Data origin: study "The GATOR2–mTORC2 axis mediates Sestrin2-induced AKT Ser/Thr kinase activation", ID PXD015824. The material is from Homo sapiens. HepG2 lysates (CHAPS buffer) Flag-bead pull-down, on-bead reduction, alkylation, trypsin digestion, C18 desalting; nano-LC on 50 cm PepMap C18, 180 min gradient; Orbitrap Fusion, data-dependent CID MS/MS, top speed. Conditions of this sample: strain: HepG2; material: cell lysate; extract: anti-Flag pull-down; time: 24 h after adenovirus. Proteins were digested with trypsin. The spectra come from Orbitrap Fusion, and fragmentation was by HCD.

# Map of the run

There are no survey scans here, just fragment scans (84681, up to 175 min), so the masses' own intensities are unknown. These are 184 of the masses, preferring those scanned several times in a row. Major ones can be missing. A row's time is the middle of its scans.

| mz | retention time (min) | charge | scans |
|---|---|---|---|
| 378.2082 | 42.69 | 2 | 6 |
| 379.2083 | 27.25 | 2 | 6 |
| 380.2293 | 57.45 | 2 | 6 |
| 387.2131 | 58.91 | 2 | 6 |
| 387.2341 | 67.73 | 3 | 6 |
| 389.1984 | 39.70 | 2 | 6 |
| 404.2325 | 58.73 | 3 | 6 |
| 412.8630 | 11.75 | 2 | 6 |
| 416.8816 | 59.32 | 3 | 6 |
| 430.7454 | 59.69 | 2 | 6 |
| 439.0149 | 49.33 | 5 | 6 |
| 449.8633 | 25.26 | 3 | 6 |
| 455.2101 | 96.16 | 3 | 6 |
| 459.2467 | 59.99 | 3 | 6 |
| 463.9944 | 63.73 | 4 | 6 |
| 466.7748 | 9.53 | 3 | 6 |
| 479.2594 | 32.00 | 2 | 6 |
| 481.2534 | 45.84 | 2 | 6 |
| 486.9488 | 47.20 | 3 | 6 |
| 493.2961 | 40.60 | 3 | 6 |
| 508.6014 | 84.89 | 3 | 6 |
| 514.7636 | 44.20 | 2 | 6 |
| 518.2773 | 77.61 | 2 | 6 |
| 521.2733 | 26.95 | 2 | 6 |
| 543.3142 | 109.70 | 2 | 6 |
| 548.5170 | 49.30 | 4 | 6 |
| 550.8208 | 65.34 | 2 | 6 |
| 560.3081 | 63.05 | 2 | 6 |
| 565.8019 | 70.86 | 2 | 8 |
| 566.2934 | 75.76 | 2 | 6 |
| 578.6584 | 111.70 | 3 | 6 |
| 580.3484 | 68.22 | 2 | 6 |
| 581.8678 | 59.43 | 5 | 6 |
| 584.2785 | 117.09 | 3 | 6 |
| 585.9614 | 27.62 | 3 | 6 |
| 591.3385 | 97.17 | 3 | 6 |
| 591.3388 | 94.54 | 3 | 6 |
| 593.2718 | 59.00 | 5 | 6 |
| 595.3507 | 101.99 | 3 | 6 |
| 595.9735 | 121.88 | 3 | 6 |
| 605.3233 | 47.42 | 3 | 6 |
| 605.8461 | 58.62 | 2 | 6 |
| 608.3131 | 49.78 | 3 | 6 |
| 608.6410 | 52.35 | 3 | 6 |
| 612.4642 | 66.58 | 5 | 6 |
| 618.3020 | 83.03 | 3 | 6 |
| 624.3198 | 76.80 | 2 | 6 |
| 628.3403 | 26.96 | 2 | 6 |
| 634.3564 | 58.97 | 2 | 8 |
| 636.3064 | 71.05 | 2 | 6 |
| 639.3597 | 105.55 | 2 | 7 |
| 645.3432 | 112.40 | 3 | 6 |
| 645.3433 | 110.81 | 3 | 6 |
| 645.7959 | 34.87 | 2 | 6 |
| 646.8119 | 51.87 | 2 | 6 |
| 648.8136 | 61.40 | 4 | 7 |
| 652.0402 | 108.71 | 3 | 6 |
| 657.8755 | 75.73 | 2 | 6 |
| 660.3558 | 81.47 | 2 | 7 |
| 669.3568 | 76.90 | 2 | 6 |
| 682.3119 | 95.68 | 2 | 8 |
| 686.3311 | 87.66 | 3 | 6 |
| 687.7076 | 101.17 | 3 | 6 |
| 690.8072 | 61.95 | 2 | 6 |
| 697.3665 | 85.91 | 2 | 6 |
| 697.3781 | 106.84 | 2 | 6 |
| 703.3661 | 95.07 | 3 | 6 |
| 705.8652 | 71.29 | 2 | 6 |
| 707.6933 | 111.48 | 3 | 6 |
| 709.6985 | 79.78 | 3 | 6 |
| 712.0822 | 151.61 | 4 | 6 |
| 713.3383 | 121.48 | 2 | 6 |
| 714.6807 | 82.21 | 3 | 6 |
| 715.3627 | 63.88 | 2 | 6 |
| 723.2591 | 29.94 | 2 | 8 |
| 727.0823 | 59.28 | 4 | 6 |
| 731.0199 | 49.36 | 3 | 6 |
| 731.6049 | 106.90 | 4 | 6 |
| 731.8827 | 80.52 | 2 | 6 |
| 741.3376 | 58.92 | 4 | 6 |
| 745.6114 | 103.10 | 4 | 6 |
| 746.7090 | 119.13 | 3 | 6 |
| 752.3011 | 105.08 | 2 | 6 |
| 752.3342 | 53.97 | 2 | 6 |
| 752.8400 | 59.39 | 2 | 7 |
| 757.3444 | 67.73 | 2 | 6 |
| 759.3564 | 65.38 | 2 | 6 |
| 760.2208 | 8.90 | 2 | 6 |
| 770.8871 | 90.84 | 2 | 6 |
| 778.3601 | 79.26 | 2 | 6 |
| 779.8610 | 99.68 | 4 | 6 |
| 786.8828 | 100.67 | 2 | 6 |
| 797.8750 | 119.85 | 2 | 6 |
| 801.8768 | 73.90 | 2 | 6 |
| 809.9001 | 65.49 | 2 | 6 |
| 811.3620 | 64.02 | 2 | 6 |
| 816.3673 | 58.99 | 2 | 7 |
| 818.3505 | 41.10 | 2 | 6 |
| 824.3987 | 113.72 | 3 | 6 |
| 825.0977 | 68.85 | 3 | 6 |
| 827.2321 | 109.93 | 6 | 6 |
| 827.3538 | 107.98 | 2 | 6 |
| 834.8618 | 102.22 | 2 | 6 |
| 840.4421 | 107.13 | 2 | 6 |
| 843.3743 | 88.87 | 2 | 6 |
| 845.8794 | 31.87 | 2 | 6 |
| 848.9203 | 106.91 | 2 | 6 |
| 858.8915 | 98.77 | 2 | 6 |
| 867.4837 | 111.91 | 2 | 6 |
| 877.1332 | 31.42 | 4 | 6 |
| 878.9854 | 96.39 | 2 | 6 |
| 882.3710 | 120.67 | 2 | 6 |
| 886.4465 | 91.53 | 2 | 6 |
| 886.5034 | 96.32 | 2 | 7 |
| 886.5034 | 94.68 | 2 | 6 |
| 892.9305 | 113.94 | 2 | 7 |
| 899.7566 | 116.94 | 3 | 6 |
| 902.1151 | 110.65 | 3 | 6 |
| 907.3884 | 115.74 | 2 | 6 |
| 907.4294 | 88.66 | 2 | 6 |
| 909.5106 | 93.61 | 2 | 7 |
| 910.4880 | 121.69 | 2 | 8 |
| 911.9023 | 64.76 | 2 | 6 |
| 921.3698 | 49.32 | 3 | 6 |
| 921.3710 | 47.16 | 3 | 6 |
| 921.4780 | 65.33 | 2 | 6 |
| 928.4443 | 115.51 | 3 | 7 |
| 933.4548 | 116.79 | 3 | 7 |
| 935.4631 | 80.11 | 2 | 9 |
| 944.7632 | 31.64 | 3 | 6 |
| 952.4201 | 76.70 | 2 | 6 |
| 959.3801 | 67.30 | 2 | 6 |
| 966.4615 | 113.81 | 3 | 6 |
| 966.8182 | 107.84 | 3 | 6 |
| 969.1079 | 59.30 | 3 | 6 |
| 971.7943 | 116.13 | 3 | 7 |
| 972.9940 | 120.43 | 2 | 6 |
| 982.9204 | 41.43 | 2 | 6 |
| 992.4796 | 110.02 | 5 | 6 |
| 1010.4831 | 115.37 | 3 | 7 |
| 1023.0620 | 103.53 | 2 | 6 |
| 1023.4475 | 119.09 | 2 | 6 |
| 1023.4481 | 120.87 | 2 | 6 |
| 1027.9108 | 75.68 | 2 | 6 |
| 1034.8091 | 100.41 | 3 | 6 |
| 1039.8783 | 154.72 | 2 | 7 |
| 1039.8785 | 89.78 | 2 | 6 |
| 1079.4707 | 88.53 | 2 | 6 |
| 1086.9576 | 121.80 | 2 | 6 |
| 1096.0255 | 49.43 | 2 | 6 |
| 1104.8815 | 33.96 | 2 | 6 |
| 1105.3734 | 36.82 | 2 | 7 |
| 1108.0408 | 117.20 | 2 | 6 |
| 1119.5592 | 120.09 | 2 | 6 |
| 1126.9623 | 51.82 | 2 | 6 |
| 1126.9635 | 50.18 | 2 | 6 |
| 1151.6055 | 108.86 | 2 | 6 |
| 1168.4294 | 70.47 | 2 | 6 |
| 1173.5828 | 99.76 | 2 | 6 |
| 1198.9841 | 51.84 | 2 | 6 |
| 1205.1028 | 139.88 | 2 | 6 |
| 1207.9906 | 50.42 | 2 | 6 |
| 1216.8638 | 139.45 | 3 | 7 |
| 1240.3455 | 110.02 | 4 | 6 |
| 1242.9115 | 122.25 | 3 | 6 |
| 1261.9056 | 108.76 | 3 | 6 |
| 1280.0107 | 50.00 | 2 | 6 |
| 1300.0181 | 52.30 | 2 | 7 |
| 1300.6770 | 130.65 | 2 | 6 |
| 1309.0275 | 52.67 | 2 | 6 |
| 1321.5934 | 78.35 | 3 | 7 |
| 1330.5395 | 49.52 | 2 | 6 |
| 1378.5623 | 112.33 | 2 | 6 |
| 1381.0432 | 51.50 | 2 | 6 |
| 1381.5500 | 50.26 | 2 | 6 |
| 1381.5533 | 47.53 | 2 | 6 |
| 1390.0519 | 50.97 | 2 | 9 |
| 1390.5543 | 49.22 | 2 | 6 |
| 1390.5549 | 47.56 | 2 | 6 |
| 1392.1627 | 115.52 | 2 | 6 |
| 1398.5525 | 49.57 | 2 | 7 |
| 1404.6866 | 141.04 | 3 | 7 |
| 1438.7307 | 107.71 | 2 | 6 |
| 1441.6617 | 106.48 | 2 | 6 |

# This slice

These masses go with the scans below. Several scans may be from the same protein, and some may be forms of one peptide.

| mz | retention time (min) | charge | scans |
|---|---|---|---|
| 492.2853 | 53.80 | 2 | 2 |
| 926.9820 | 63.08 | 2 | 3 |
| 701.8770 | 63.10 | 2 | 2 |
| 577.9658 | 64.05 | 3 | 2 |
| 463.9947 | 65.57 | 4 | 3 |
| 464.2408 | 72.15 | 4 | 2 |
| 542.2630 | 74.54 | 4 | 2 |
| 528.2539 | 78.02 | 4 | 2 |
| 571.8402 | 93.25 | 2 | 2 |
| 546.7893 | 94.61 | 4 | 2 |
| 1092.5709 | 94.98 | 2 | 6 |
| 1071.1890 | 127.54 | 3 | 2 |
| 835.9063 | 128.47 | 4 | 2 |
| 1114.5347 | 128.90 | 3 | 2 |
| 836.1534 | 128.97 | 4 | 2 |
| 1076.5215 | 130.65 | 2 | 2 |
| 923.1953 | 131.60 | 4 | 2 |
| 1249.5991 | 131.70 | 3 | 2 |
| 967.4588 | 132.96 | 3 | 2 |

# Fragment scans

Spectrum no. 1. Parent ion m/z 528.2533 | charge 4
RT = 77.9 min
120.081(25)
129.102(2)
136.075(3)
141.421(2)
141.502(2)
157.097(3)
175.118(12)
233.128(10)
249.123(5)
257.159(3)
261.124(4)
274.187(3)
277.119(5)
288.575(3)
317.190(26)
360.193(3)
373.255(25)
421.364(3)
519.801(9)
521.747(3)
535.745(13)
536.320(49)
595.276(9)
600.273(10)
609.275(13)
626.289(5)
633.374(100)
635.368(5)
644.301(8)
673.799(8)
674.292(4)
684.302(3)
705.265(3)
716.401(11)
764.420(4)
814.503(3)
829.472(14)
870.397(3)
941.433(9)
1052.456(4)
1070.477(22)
Top candidate: EKDRDPEAQ[Deamidated]FEMPYVVR (near certain, 99%)
Annotated peaks: 175.118 = y1, 274.187 = y2, 373.255 = y3, 536.320 = y4, 633.374 = y5, 317.190 = y5^2, 764.420 = y6, 644.301 = b5, 870.397 = b7, 941.433 = b8, 1070.477 = b9, 535.745 = b9^2, 609.275 = b10^2, 673.799 = b11^2, 257.159 = y2-17, 626.289 = b5-18, 1052.456 = b9-18, 600.273 = b10-18^2, 233.128 = int(PY-28), 249.123 = int(Q[Deamidated]F-28), 261.124 = int(PY), 277.119 = int(Q[Deamidated]F), 360.193 = int(PYV), 120.081 = F immonium, 136.075 = Y immonium

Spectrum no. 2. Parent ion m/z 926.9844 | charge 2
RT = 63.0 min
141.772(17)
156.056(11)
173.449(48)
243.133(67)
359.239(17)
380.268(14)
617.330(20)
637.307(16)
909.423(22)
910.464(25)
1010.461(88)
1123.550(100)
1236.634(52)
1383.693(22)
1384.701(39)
Top candidate: LEVQFIITGTNHHSEK (very likely, 90%)
Annotated peaks: 637.307 = y5, 909.423 = y8, 1010.461 = y9, 1123.550 = y10, 1236.634 = y11, 1383.693 = y12, 243.133 = b2, 617.330 = b5

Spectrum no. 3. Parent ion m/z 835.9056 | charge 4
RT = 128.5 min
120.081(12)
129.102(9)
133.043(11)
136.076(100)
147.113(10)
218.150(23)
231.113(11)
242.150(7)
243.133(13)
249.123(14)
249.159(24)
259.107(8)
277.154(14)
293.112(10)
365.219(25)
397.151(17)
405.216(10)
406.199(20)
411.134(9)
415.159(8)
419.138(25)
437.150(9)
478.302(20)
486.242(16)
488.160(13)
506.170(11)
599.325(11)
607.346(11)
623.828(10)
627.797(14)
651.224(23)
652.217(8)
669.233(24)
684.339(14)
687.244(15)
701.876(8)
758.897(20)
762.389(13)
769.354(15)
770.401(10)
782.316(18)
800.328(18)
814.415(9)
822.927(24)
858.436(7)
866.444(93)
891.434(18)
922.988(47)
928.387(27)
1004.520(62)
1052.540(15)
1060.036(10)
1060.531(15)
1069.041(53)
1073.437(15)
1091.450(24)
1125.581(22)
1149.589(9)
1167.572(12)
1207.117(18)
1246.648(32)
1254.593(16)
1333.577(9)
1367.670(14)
Top candidate: EFC[Carbamidomethyl]SYLQYLEYLSQNRPPPNAYELFAK (near certain, 99%)
Annotated peaks: 147.113 = y1, 218.150 = y2, 365.219 = y3, 478.302 = y4, 607.346 = y5, 770.401 = y6, 1052.540 = y9, 1149.589 = y10, 1246.648 = y11, 623.828 = y11^2, 701.876 = y12^2, 758.897 = y13^2, 822.927 = y14^2, 866.444 = y15^2, 922.988 = y16^2, 1004.520 = y17^2, 1069.041 = y18^2, 1125.581 = y19^2, 1207.117 = y20^2, 437.150 = b3, 687.244 = b5, 800.328 = b6, 928.387 = b7, 1091.450 = b8, 1333.577 = b10, 129.102 = y1-18, 814.415 = y14-17^2, 1060.036 = y18-18^2, 1060.531 = y18-17^2, 259.107 = b2-18, 419.138 = b3-18, 506.170 = b4-18, 669.233 = b5-18, 782.316 = b6-18, 1073.437 = b8-18, 249.123 = a2, 242.150 = int(LQ), 243.133 = int(LE), 249.159 = int(YL-28), 277.154 = int(YL), 293.112 = int(EY), 405.216 = int(YLQ), 406.199 = int(YLE), 411.134 = int(C[Carbamidomethyl]SY), 486.242 = int(SQNR), 120.081 = F immonium, 133.043 = C(cam) immonium, 136.076 = Y immonium

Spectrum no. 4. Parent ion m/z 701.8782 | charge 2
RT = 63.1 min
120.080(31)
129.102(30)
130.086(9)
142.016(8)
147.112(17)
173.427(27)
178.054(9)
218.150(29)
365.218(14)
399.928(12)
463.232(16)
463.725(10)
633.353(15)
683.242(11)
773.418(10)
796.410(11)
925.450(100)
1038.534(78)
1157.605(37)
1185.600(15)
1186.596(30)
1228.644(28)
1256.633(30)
Relative to scan 3, this peptide measures about 1937.85 Da lighter. Recurring here: that scan's y1, y2 and y3.
Top candidate: RPPPNAYELFAK (near certain, 99%)
Annotated peaks: 147.112 = y1, 218.150 = y2, 365.218 = y3, 633.353 = b6, 796.410 = b7, 925.450 = b8, 463.232 = b8^2, 1038.534 = b9, 1185.600 = b10, 1256.633 = b11, 129.102 = y1-18, 130.086 = y1-17, 1228.644 = y11-18, 1157.605 = a10, 120.080 = F immonium

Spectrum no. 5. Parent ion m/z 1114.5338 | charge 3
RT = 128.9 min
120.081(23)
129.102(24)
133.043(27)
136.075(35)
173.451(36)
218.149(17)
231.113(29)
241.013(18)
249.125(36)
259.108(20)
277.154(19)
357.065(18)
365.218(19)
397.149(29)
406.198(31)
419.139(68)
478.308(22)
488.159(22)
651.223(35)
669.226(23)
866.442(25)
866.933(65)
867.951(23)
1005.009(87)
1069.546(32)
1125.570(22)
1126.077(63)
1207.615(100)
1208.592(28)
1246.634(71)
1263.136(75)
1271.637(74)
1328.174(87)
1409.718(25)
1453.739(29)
Top candidate: EFC[Carbamidomethyl]SYLQYLEYLSQN[Deamidated]RPPPNAYELFAK (toss-up, 40%); else EFC[Carbamidomethyl]SYLQYLEYLSQNRPPPN[Deamidated]AYELFAK (long shot, 30%); else EFC[Carbamidomethyl]SYLQYLEYLSQ[Deamidated]NRPPPNAYELFAK (long shot, 15%)
Annotated peaks (top candidate): 218.149 = y2, 365.218 = y3, 478.308 = y4, 1246.634 = y11, 866.933 = y15^2, 1005.009 = y17^2, 1069.546 = y18^2, 1126.077 = y19^2, 1207.615 = y20^2, 1271.637 = y21^2, 1328.174 = y22^2, 1409.718 = y23^2, 129.102 = y1-18, 1263.136 = y21-17^2, 259.108 = b2-18, 419.139 = b3-18, 669.226 = b5-18, 249.125 = a2, 277.154 = int(YL), 406.198 = int(YLE), 120.081 = F immonium, 133.043 = C(cam) immonium, 136.075 = Y immonium

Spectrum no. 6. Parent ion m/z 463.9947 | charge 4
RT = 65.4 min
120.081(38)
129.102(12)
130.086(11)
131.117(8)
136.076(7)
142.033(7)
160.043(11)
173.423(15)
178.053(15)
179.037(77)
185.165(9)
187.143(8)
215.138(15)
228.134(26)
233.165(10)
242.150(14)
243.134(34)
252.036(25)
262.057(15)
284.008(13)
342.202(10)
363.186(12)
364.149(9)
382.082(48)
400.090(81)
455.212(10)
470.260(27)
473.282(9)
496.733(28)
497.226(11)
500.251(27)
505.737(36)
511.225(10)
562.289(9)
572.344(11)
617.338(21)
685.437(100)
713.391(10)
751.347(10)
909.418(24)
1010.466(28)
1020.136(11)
The same neutral mass as scan 2, in a different charge state, but 2 min later. The peaks in common include that scan's b2, y8 and y9.
Top candidate: LEVQFIITGTNHHSEK (near certain, 99%)
Annotated peaks: 363.186 = y3, 500.251 = y4, 751.347 = y6, 909.418 = y8, 455.212 = y8^2, 1010.466 = y9, 505.737 = y9^2, 243.134 = b2, 342.202 = b3, 470.260 = b4, 129.102 = y1-18, 130.086 = y1-17, 496.733 = y9-18^2, 497.226 = y9-17^2, 713.391 = b6-17, 215.138 = a2, 120.081 = F immonium

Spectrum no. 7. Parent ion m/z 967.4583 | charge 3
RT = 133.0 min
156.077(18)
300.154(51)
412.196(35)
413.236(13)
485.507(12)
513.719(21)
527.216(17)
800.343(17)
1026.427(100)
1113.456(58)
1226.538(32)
Top candidate: ADIIVSELLGSFADNELSPEC[Carbamidomethyl]LDGAQH (very likely, 90%)
Annotated peaks: 156.077 = y1, 412.196 = y4, 527.216 = y5, 800.343 = y7, 1026.427 = y9, 513.719 = y9^2, 1113.456 = y10, 1226.538 = y11, 300.154 = b3, 413.236 = b4

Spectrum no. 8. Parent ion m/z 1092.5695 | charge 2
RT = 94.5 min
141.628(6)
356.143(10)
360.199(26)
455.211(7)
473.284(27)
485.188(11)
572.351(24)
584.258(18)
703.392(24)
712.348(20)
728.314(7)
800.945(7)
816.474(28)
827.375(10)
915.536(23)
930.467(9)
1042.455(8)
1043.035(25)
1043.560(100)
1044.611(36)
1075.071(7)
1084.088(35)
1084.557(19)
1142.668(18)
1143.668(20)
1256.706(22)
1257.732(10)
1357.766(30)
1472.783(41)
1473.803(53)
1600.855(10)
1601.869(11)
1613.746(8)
Top candidate: VPEEEKDTNVQVLMVLGAGR (near certain, 99%)
Annotated peaks: 360.199 = y4, 473.284 = y5, 572.351 = y6, 703.392 = y7, 816.474 = y8, 915.536 = y9, 1142.668 = y11, 1256.706 = y12, 1357.766 = y13, 1472.783 = y14, 800.945 = y15^2, 1043.035 = y19^2, 455.211 = b4, 584.258 = b5, 712.348 = b6, 827.375 = b7, 1042.455 = b9, 356.143 = int(PEE), 485.188 = int(PEEE), 1143.668 = y11 iso1

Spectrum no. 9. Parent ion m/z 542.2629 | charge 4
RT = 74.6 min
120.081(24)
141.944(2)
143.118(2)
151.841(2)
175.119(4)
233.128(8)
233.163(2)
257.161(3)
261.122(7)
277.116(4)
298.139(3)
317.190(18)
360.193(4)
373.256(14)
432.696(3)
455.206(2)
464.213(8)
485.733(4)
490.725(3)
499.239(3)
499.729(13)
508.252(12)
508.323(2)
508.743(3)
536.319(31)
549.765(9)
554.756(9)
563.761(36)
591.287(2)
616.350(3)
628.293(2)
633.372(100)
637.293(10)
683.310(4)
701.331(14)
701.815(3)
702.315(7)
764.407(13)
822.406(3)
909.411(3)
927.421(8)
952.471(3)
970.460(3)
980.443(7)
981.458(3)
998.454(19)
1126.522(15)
Compared with scan 1, this peptide measures about 56.04 Da heavier. Shared peaks include that scan's y1, y3, y4, y5, y5^2 and y6. Shifted by that mass, divided by the ion's charge: scan 1's b9 to 1126.522, b9^2 to 563.761, b10^2 to 637.293, b11^2 to 701.815.
Top candidate: [Carbamidomethyl]-EKDRDPEAQFEMPYVVR (toss-up, 55%); else EK[Carbamidomethyl]DRDPEAQFEMPYVVR (long shot, 10%)
Annotated peaks (top candidate): 175.119 = y1, 373.256 = y3, 536.319 = y4, 633.372 = y5, 317.190 = y5^2, 764.407 = y6, 927.421 = b7, 464.213 = b7^2, 998.454 = b8, 499.729 = b8^2, 1126.522 = b9, 563.761 = b9^2, 637.293 = b10^2, 701.815 = b11^2, 257.161 = y2-17, 616.350 = y5-17, 298.139 = b2-17, 683.310 = b5-18, 909.411 = b7-18, 455.206 = b7-18^2, 980.443 = b8-18, 490.725 = b8-18^2, 554.756 = b9-18^2, 628.293 = b10-18^2, 970.460 = a8, 233.128 = int(PY-28), 261.122 = int(PY), 277.116 = int(FE), 360.193 = int(PYV), 120.081 = F immonium

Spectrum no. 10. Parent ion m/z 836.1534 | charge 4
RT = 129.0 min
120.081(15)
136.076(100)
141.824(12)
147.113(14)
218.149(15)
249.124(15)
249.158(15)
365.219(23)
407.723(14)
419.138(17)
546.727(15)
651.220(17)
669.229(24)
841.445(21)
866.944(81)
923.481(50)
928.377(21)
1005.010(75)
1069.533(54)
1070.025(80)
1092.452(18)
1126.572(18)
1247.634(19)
Compared with scan 3, the neutral mass is about 0.99 Da heavier. Recurring here: scan 3's b7, y1, y2 and y3. Moved by the same mass, divided by the ion's charge: that scan's y11 to 1247.634, y15^2 to 866.944, y16^2 to 923.481, y17^2 to 1005.010, y18^2 to 1069.533.
Top candidate: EFC[Carbamidomethyl]SYLQYLEYLSQNRPPPN[Deamidated]AYELFAK (likely, 65%); else EFC[Carbamidomethyl]SYLQYLEYLSQN[Deamidated]RPPPNAYELFAK (long shot, 15%)
Annotated peaks (top candidate): 147.113 = y1, 218.149 = y2, 365.219 = y3, 841.445 = y7, 1247.634 = y11, 866.944 = y15^2, 923.481 = y16^2, 1005.010 = y17^2, 1069.533 = y18^2, 928.377 = b7, 419.138 = b3-18, 669.229 = b5-18, 249.124 = a2, 120.081 = F immonium, 136.076 = Y immonium

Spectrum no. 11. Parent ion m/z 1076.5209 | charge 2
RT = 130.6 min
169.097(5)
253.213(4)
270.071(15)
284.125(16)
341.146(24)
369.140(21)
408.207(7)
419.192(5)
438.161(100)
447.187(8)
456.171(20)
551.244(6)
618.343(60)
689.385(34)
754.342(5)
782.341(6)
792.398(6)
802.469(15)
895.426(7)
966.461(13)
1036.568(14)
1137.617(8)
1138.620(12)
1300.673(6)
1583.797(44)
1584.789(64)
Top candidate: D[Dehydrated]DGVSIPGEYTSFLAPISSSK (toss-up, 45%); else DD[Dehydrated]GVSIPGEYTSFLAPISSSK (toss-up, 45%)
Annotated peaks (top candidate): 408.207 = y4, 618.343 = y6, 689.385 = y7, 802.469 = y8, 1036.568 = y10, 1137.617 = y11, 1300.673 = y12, 1583.797 = y15, 792.398 = y15^2, 270.071 = b3, 369.140 = b4, 456.171 = b5, 438.161 = b5-18, 551.244 = b6-18, 341.146 = a4, 169.097 = int(AP), 284.125 = int(PGE), 447.187 = int(PGEY), 1584.789 = y15 iso1

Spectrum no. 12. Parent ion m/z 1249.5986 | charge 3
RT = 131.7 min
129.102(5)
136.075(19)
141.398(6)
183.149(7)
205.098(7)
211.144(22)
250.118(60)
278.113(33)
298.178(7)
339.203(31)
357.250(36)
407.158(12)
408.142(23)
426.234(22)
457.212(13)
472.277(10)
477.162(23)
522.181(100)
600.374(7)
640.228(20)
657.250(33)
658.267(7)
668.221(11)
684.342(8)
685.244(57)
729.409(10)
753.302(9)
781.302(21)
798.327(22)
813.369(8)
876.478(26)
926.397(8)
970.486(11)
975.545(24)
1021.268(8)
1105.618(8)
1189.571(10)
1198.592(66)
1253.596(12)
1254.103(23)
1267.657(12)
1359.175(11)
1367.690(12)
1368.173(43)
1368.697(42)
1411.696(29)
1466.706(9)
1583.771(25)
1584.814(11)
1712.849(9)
Top candidate: [Carbamidomethyl]-GYEDYLQSPLQPLMDNLESQTYEVFEKDPIK (likely, 70%)
Annotated peaks: 357.250 = y3, 472.277 = y4, 600.374 = y5, 729.409 = y6, 876.478 = y7, 975.545 = y8, 1267.657 = y10, 1368.697 = y11, 1583.771 = y13, 1712.849 = y14, 970.486 = y16^2, 1198.592 = y20^2, 1367.690 = y23^2, 278.113 = b2, 407.158 = b3, 522.181 = b4, 685.244 = b5, 798.327 = b6, 926.397 = b7, 129.102 = y1-18, 1189.571 = y20-18^2, 1253.596 = y21-18^2, 1254.103 = y21-17^2, 1359.175 = y23-17^2, 1466.706 = y25-17^2, 250.118 = a2, 657.250 = a5, 183.149 = int(PL-28), 211.144 = int(PL), 298.178 = int(SPL), 339.203 = int(PLQ), 408.142 = int(YED), 426.234 = int(LQSP), 457.212 = int(PLMD), 684.342 = int(PLMDNL), 136.075 = Y immonium

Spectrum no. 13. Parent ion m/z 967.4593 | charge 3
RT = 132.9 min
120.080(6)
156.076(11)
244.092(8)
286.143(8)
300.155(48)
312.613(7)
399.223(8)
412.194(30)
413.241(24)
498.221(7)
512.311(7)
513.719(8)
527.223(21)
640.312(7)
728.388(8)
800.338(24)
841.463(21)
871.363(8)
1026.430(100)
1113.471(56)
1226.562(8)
Same precursor as scan 7 and at about the same time. The peaks in common include scan 7's y1, y4, y5, y7, y9, y9^2, y10 and y11.
Top candidate: ADIIVSELLGSFADNELSPEC[Carbamidomethyl]LDGAQH (near certain, 99%)
Annotated peaks: 156.076 = y1, 412.194 = y4, 527.223 = y5, 640.312 = y6, 800.338 = y7, 1026.430 = y9, 513.719 = y9^2, 1113.471 = y10, 1226.562 = y11, 300.155 = b3, 413.241 = b4, 512.311 = b5, 728.388 = b7, 841.463 = b8, 244.092 = int(NE), 286.143 = int(LDG), 120.080 = F immonium

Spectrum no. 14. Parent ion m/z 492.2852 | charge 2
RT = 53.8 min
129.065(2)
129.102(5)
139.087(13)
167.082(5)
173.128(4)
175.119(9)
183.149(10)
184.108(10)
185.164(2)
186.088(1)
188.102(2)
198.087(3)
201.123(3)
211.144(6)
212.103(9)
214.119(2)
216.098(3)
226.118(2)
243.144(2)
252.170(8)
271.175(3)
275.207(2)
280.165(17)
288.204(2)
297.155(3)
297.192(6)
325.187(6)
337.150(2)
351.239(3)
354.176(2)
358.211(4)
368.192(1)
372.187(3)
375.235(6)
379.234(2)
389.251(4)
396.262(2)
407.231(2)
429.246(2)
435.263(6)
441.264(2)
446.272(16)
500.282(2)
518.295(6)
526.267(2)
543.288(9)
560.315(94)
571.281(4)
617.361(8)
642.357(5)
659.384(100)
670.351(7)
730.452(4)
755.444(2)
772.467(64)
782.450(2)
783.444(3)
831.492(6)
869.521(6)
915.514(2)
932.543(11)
Top candidate: [Carbamidomethyl]-GPLVNASLR (very likely, 85%)
Annotated peaks: 175.119 = y1, 288.204 = y2, 375.235 = y3, 446.272 = y4, 560.315 = y5, 659.384 = y6, 772.467 = y7, 869.521 = y8, 435.263 = y8^2, 212.103 = b2, 325.187 = b3, 271.175 = y2-17, 358.211 = y3-17, 429.246 = y4-17, 543.288 = y5-17, 642.357 = y6-17, 755.444 = y7-17, 184.108 = a2, 297.192 = a3, 173.128 = int(SL-28), 183.149 = int(PL-28), 186.088 = int(NA), 201.123 = int(SL), 211.144 = int(PL), 214.119 = int(VN), 372.187 = int(VNAS)

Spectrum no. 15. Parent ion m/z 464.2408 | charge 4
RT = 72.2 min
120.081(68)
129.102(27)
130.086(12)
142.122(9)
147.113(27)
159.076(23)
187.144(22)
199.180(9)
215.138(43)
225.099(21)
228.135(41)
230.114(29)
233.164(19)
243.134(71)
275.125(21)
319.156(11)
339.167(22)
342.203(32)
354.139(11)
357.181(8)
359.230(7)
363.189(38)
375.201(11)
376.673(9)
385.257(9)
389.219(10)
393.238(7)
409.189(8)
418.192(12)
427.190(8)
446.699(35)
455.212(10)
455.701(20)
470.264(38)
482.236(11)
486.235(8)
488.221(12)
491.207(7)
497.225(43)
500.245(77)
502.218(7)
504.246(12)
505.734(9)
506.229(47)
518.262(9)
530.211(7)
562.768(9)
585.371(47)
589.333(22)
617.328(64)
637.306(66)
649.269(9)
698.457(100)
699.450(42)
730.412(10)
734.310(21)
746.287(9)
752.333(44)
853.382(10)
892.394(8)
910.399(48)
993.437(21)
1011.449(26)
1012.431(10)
Against scan 2, this peptide measures about 0.98 Da heavier. The peaks in common include that scan's b2, b5 and y5. Shifted by that mass: that scan's y8 to 910.399, y9 to 1011.449.
Top candidate: LEVQFIITGTN[Deamidated]HHSEK (near certain, 99%)
Annotated peaks: 147.113 = y1, 363.189 = y3, 500.245 = y4, 637.306 = y5, 319.156 = y5^2, 752.333 = y6, 376.673 = y6^2, 853.382 = y7, 427.190 = y7^2, 910.399 = y8, 455.701 = y8^2, 1011.449 = y9, 506.229 = y9^2, 562.768 = y10^2, 243.134 = b2, 342.203 = b3, 470.264 = b4, 617.328 = b5, 730.412 = b6, 129.102 = y1-18, 130.086 = y1-17, 482.236 = y4-18, 418.192 = y7-18^2, 892.394 = y8-18, 446.699 = y8-18^2, 993.437 = y9-18, 497.225 = y9-18^2, 215.138 = a2, 589.333 = a5, 159.076 = int(TG), 225.099 = int(HS), 228.135 = int(VQ), 275.125 = int(HH), 354.139 = int(TN[Deamidated]H), 375.201 = int(VQF), 389.219 = int(QFI), 504.246 = int(EVQF), 120.081 = F immonium

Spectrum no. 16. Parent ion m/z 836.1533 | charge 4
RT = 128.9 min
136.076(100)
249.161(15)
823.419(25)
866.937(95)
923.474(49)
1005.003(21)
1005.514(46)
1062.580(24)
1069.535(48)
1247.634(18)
Top candidate: EFC[Carbamidomethyl]SYLQYLEYLSQNRPPPN[Deamidated]AYELFAK (toss-up, 40%); else EFC[Carbamidomethyl]SYLQYLEYLSQN[Deamidated]RPPPNAYELFAK (long shot, 5%)
Annotated peaks (top candidate): 1247.634 = y11, 823.419 = y14^2, 866.937 = y15^2, 923.474 = y16^2, 1005.003 = y17^2, 1069.535 = y18^2, 136.076 = Y immonium

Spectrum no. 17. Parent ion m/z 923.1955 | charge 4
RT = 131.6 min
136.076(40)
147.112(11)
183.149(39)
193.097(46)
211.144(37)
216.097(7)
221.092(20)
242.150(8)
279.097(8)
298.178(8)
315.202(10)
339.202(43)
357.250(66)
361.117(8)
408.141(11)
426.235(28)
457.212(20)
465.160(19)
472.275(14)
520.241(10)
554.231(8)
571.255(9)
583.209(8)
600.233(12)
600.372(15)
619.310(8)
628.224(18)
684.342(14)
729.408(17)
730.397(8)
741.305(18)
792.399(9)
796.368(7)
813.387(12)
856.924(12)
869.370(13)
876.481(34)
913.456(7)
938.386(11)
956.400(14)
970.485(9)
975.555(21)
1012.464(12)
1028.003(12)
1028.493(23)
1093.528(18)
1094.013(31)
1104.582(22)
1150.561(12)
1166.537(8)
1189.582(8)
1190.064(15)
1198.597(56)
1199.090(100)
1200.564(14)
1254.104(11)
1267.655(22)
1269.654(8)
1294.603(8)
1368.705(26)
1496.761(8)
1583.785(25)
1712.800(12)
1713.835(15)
Top candidate: GYEDYLQSPLQPLMDNLESQTYEVFEKDPIK (near certain, 99%)
Annotated peaks: 147.112 = y1, 357.250 = y3, 472.275 = y4, 600.372 = y5, 729.408 = y6, 876.481 = y7, 975.555 = y8, 1104.582 = y9, 1267.655 = y10, 1368.705 = y11, 1496.761 = y12, 1583.785 = y13, 792.399 = y13^2, 856.924 = y14^2, 913.456 = y15^2, 970.485 = y16^2, 1028.003 = y17^2, 1093.528 = y18^2, 1198.597 = y20^2, 221.092 = b2, 465.160 = b4, 628.224 = b5, 741.305 = b6, 869.370 = b7, 956.400 = b8, 1166.537 = b10, 1294.603 = b11, 1189.582 = y20-18^2, 1190.064 = y20-17^2, 1254.104 = y21-17^2, 938.386 = b8-18, 193.097 = a2, 600.233 = a5, 183.149 = int(PL-28), 211.144 = int(PL), 216.097 = int(QS), 242.150 = int(LQ), 279.097 = int(DY), 298.178 = int(SPL), 339.202 = int(PLQ), 361.117 = int(MDN), 408.141 = int(YED), 426.235 = int(LQSP), 457.212 = int(PLMD), 520.241 = int(DYLQ), 571.255 = int(PLMDN), 684.342 = int(PLMDNL), 136.076 = Y immonium, 1199.090 = y20^2 iso1

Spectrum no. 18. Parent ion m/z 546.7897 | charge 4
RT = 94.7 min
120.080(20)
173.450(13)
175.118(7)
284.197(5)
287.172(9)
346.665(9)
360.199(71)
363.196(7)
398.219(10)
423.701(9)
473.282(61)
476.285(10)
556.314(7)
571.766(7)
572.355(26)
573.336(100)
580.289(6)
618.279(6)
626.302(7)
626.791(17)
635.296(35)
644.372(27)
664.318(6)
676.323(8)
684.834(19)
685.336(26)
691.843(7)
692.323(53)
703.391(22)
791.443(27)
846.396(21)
The same neutral mass as scan 8, in a different charge state and at about the same time. Shared peaks include that scan's y4, y5, y6 and y7.
Top candidate: VPEEEKDTNVQVLMVLGAGR (very likely, 90%)
Annotated peaks: 175.118 = y1, 360.199 = y4, 473.282 = y5, 572.355 = y6, 703.391 = y7, 635.296 = b11^2, 684.834 = b12^2, 626.791 = b11-17^2, 676.323 = b12-17^2, 685.336 = b12^2 iso1

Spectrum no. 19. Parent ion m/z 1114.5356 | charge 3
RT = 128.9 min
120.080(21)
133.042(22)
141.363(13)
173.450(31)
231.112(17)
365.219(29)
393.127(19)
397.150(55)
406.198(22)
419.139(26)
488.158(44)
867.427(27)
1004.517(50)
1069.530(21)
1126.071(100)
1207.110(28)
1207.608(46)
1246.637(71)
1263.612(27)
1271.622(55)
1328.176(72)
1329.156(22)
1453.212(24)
Top candidate: EFC[Carbamidomethyl]SYLQYLEYLSQN[Deamidated]RPPPNAYELFAK (long shot, 35%); else EFC[Carbamidomethyl]SYLQYLEYLSQNRPPPN[Deamidated]AYELFAK (long shot, 25%); else EFC[Carbamidomethyl]SYLQYLEYLSQ[Deamidated]NRPPPNAYELFAK (long shot, 15%)
Annotated peaks (top candidate): 365.219 = y3, 1246.637 = y11, 1069.530 = y18^2, 1126.071 = y19^2, 1207.608 = y20^2, 1271.622 = y21^2, 1328.176 = y22^2, 1453.212 = y24^2, 419.139 = b3-18, 406.198 = int(YLE), 120.080 = F immonium, 133.042 = C(cam) immonium

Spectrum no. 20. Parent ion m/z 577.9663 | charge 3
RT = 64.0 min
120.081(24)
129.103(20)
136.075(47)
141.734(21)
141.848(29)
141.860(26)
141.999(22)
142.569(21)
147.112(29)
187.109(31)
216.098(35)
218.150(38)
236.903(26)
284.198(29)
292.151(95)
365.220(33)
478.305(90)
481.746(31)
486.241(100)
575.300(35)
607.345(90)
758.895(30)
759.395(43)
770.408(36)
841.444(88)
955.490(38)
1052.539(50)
Relative to scan 4, the neutral mass is about 329.14 Da heavier. Recurring here: that scan's y1, y2 and y3.
Top candidate: SQNRPPPNAYELFAK (near certain, 99%)
Annotated peaks: 147.112 = y1, 218.150 = y2, 365.220 = y3, 478.305 = y4, 607.345 = y5, 770.408 = y6, 841.444 = y7, 955.490 = y8, 1052.539 = y9, 575.300 = y10^2, 758.895 = y13^2, 216.098 = b2, 486.241 = b4, 292.151 = b5^2, 481.746 = b9^2, 129.103 = y1-18, 759.395 = b7-18, 120.081 = F immonium, 136.075 = Y immonium

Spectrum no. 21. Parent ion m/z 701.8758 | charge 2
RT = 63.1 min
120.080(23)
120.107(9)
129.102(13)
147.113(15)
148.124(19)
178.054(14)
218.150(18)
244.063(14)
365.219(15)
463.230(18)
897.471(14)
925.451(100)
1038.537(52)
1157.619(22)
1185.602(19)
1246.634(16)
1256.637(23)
The same precursor as scan 4 and at about the same time. The peaks in common include scan 4's b8, b8^2, b9, b10, b11, y1, y2 and y3.
Top candidate: RPPPNAYELFAK (very likely, 85%)
Annotated peaks: 147.113 = y1, 218.150 = y2, 365.219 = y3, 1246.634 = y11, 925.451 = b8, 463.230 = b8^2, 1038.537 = b9, 1185.602 = b10, 1256.637 = b11, 129.102 = y1-18, 120.080 = F immonium

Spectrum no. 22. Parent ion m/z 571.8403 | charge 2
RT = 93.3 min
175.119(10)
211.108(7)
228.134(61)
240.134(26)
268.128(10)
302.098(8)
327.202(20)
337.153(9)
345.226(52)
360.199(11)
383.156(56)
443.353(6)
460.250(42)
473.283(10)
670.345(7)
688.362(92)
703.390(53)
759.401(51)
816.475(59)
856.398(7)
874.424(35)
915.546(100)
Against scan 8, this peptide measures about 1041.46 Da lighter. Shared peaks include scan 8's y4, y5, y7, y8 and y9.
Top candidate: VQVLMVLGAGR (near certain, 99%)
Annotated peaks: 175.119 = y1, 360.199 = y4, 473.283 = y5, 703.390 = y7, 816.475 = y8, 915.546 = y9, 228.134 = b2, 327.202 = b3, 211.108 = b2-17

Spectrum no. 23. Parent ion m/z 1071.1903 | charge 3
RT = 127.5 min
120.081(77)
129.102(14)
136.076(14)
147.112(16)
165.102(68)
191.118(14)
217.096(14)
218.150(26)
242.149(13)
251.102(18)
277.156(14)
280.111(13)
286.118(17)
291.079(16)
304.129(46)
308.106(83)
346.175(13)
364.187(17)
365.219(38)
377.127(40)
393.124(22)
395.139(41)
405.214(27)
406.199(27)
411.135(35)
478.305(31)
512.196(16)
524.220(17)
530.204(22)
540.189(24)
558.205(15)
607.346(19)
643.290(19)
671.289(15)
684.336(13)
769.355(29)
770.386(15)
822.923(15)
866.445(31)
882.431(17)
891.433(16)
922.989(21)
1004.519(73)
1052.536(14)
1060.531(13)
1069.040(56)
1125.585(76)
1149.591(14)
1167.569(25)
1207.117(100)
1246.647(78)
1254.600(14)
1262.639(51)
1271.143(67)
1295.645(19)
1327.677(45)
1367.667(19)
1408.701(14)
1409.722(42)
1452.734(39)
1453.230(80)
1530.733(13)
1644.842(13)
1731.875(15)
Compared with scan 3, the neutral mass is about 129.04 Da lighter. The peaks in common include that scan's y11, y14^2, y15^2, y16^2, y17^2, y18^2, y19^2 and y20^2. Moved by the same mass: scan 3's b3 to 308.106 (b2 here), b5 to 558.205 (b4 here), b6 to 671.289 (b5 here).
Top candidate: FC[Carbamidomethyl]SYLQYLEYLSQNRPPPNAYELFAK (near certain, 99%)
Annotated peaks: 147.112 = y1, 218.150 = y2, 365.219 = y3, 478.305 = y4, 607.346 = y5, 1052.536 = y9, 1149.591 = y10, 1246.647 = y11, 1644.842 = y14, 822.923 = y14^2, 1731.875 = y15, 866.445 = y15^2, 922.989 = y16^2, 1004.519 = y17^2, 1069.040 = y18^2, 1125.585 = y19^2, 1207.117 = y20^2, 1271.143 = y21^2, 1327.677 = y22^2, 1452.734 = y24^2, 308.106 = b2, 395.139 = b3, 558.205 = b4, 671.289 = b5, 129.102 = y1-18, 1060.531 = y18-17^2, 1262.639 = y21-17^2, 377.127 = b3-18, 540.189 = b4-18, 280.111 = a2, 530.204 = a4, 643.290 = a5, 242.149 = int(LQ), 251.102 = int(SY), 277.156 = int(YL), 346.175 = int(SYL-18), 364.187 = int(SYL), 393.124 = int(C[Carbamidomethyl]SY-18), 405.214 = int(YLQ), 406.199 = int(YLE), 411.135 = int(C[Carbamidomethyl]SY), 524.220 = int(C[Carbamidomethyl]SYL), 120.081 = F immonium, 136.076 = Y immonium, 1453.230 = y24^2 iso1

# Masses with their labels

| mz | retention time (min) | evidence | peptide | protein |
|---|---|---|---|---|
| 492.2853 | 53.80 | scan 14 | [Carbamidomethyl]-GPLVNASLR | PRMT5 |
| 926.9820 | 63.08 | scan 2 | LEVQFIITGTNHHSEK | PRMT5 |
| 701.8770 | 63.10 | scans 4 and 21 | RPPPNAYELFAK | PRMT5 |
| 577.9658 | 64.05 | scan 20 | SQNRPPPNAYELFAK | PRMT5 |
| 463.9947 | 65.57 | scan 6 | LEVQFIITGTNHHSEK | PRMT5 |
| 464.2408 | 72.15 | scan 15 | LEVQFIITGTN[Deamidated]HHSEK | PRMT5 |
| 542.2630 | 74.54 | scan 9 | [Carbamidomethyl]-EKDRDPEAQFEMPYVVR (uncertain) | PRMT5, if the peptide is right |
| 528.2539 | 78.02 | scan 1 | EKDRDPEAQ[Deamidated]FEMPYVVR | PRMT5 |
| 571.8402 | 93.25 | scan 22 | VQVLMVLGAGR | PRMT5 |
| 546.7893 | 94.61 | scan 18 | VPEEEKDTNVQVLMVLGAGR | PRMT5 |
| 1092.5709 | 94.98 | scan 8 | VPEEEKDTNVQVLMVLGAGR | PRMT5 |
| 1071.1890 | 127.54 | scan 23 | FC[Carbamidomethyl]SYLQYLEYLSQNRPPPNAYELFAK | PRMT5 |
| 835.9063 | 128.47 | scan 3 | EFC[Carbamidomethyl]SYLQYLEYLSQNRPPPNAYELFAK | PRMT5 |
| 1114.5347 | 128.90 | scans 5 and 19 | EFC[Carbamidomethyl]SYLQYLEYLSQN[Deamidated]RPPPNAYELFAK (site uncertain) | PRMT5 |
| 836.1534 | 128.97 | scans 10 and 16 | EFC[Carbamidomethyl]SYLQYLEYLSQNRPPPN[Deamidated]AYELFAK (uncertain) | PRMT5, if the peptide is right |
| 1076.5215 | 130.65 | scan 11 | D[Dehydrated]DGVSIPGEYTSFLAPISSSK (site uncertain) | PRMT5 |
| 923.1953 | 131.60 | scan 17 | GYEDYLQSPLQPLMDNLESQTYEVFEKDPIK | PRMT5 |
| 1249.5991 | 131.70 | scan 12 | [Carbamidomethyl]-GYEDYLQSPLQPLMDNLESQTYEVFEKDPIK (uncertain) | PRMT5, if the peptide is right |
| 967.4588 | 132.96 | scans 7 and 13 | ADIIVSELLGSFADNELSPEC[Carbamidomethyl]LDGAQH | PRMT5 |

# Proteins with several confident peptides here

- Scans 1, 2, 3, 4, 5, 6, 7, 8, 11, 13, 14, 15, 17, 18, 20, 21, 22 and 23: 12 peptides of Protein arginine N-methyltransferase 5 (PRMT5, O14744). These scans cover residues 260-333, 349-377, 429-455, 459-479 and 489-505 of its 637 residues. Scans 9, 10, 12, 16 and 19 may belong here too.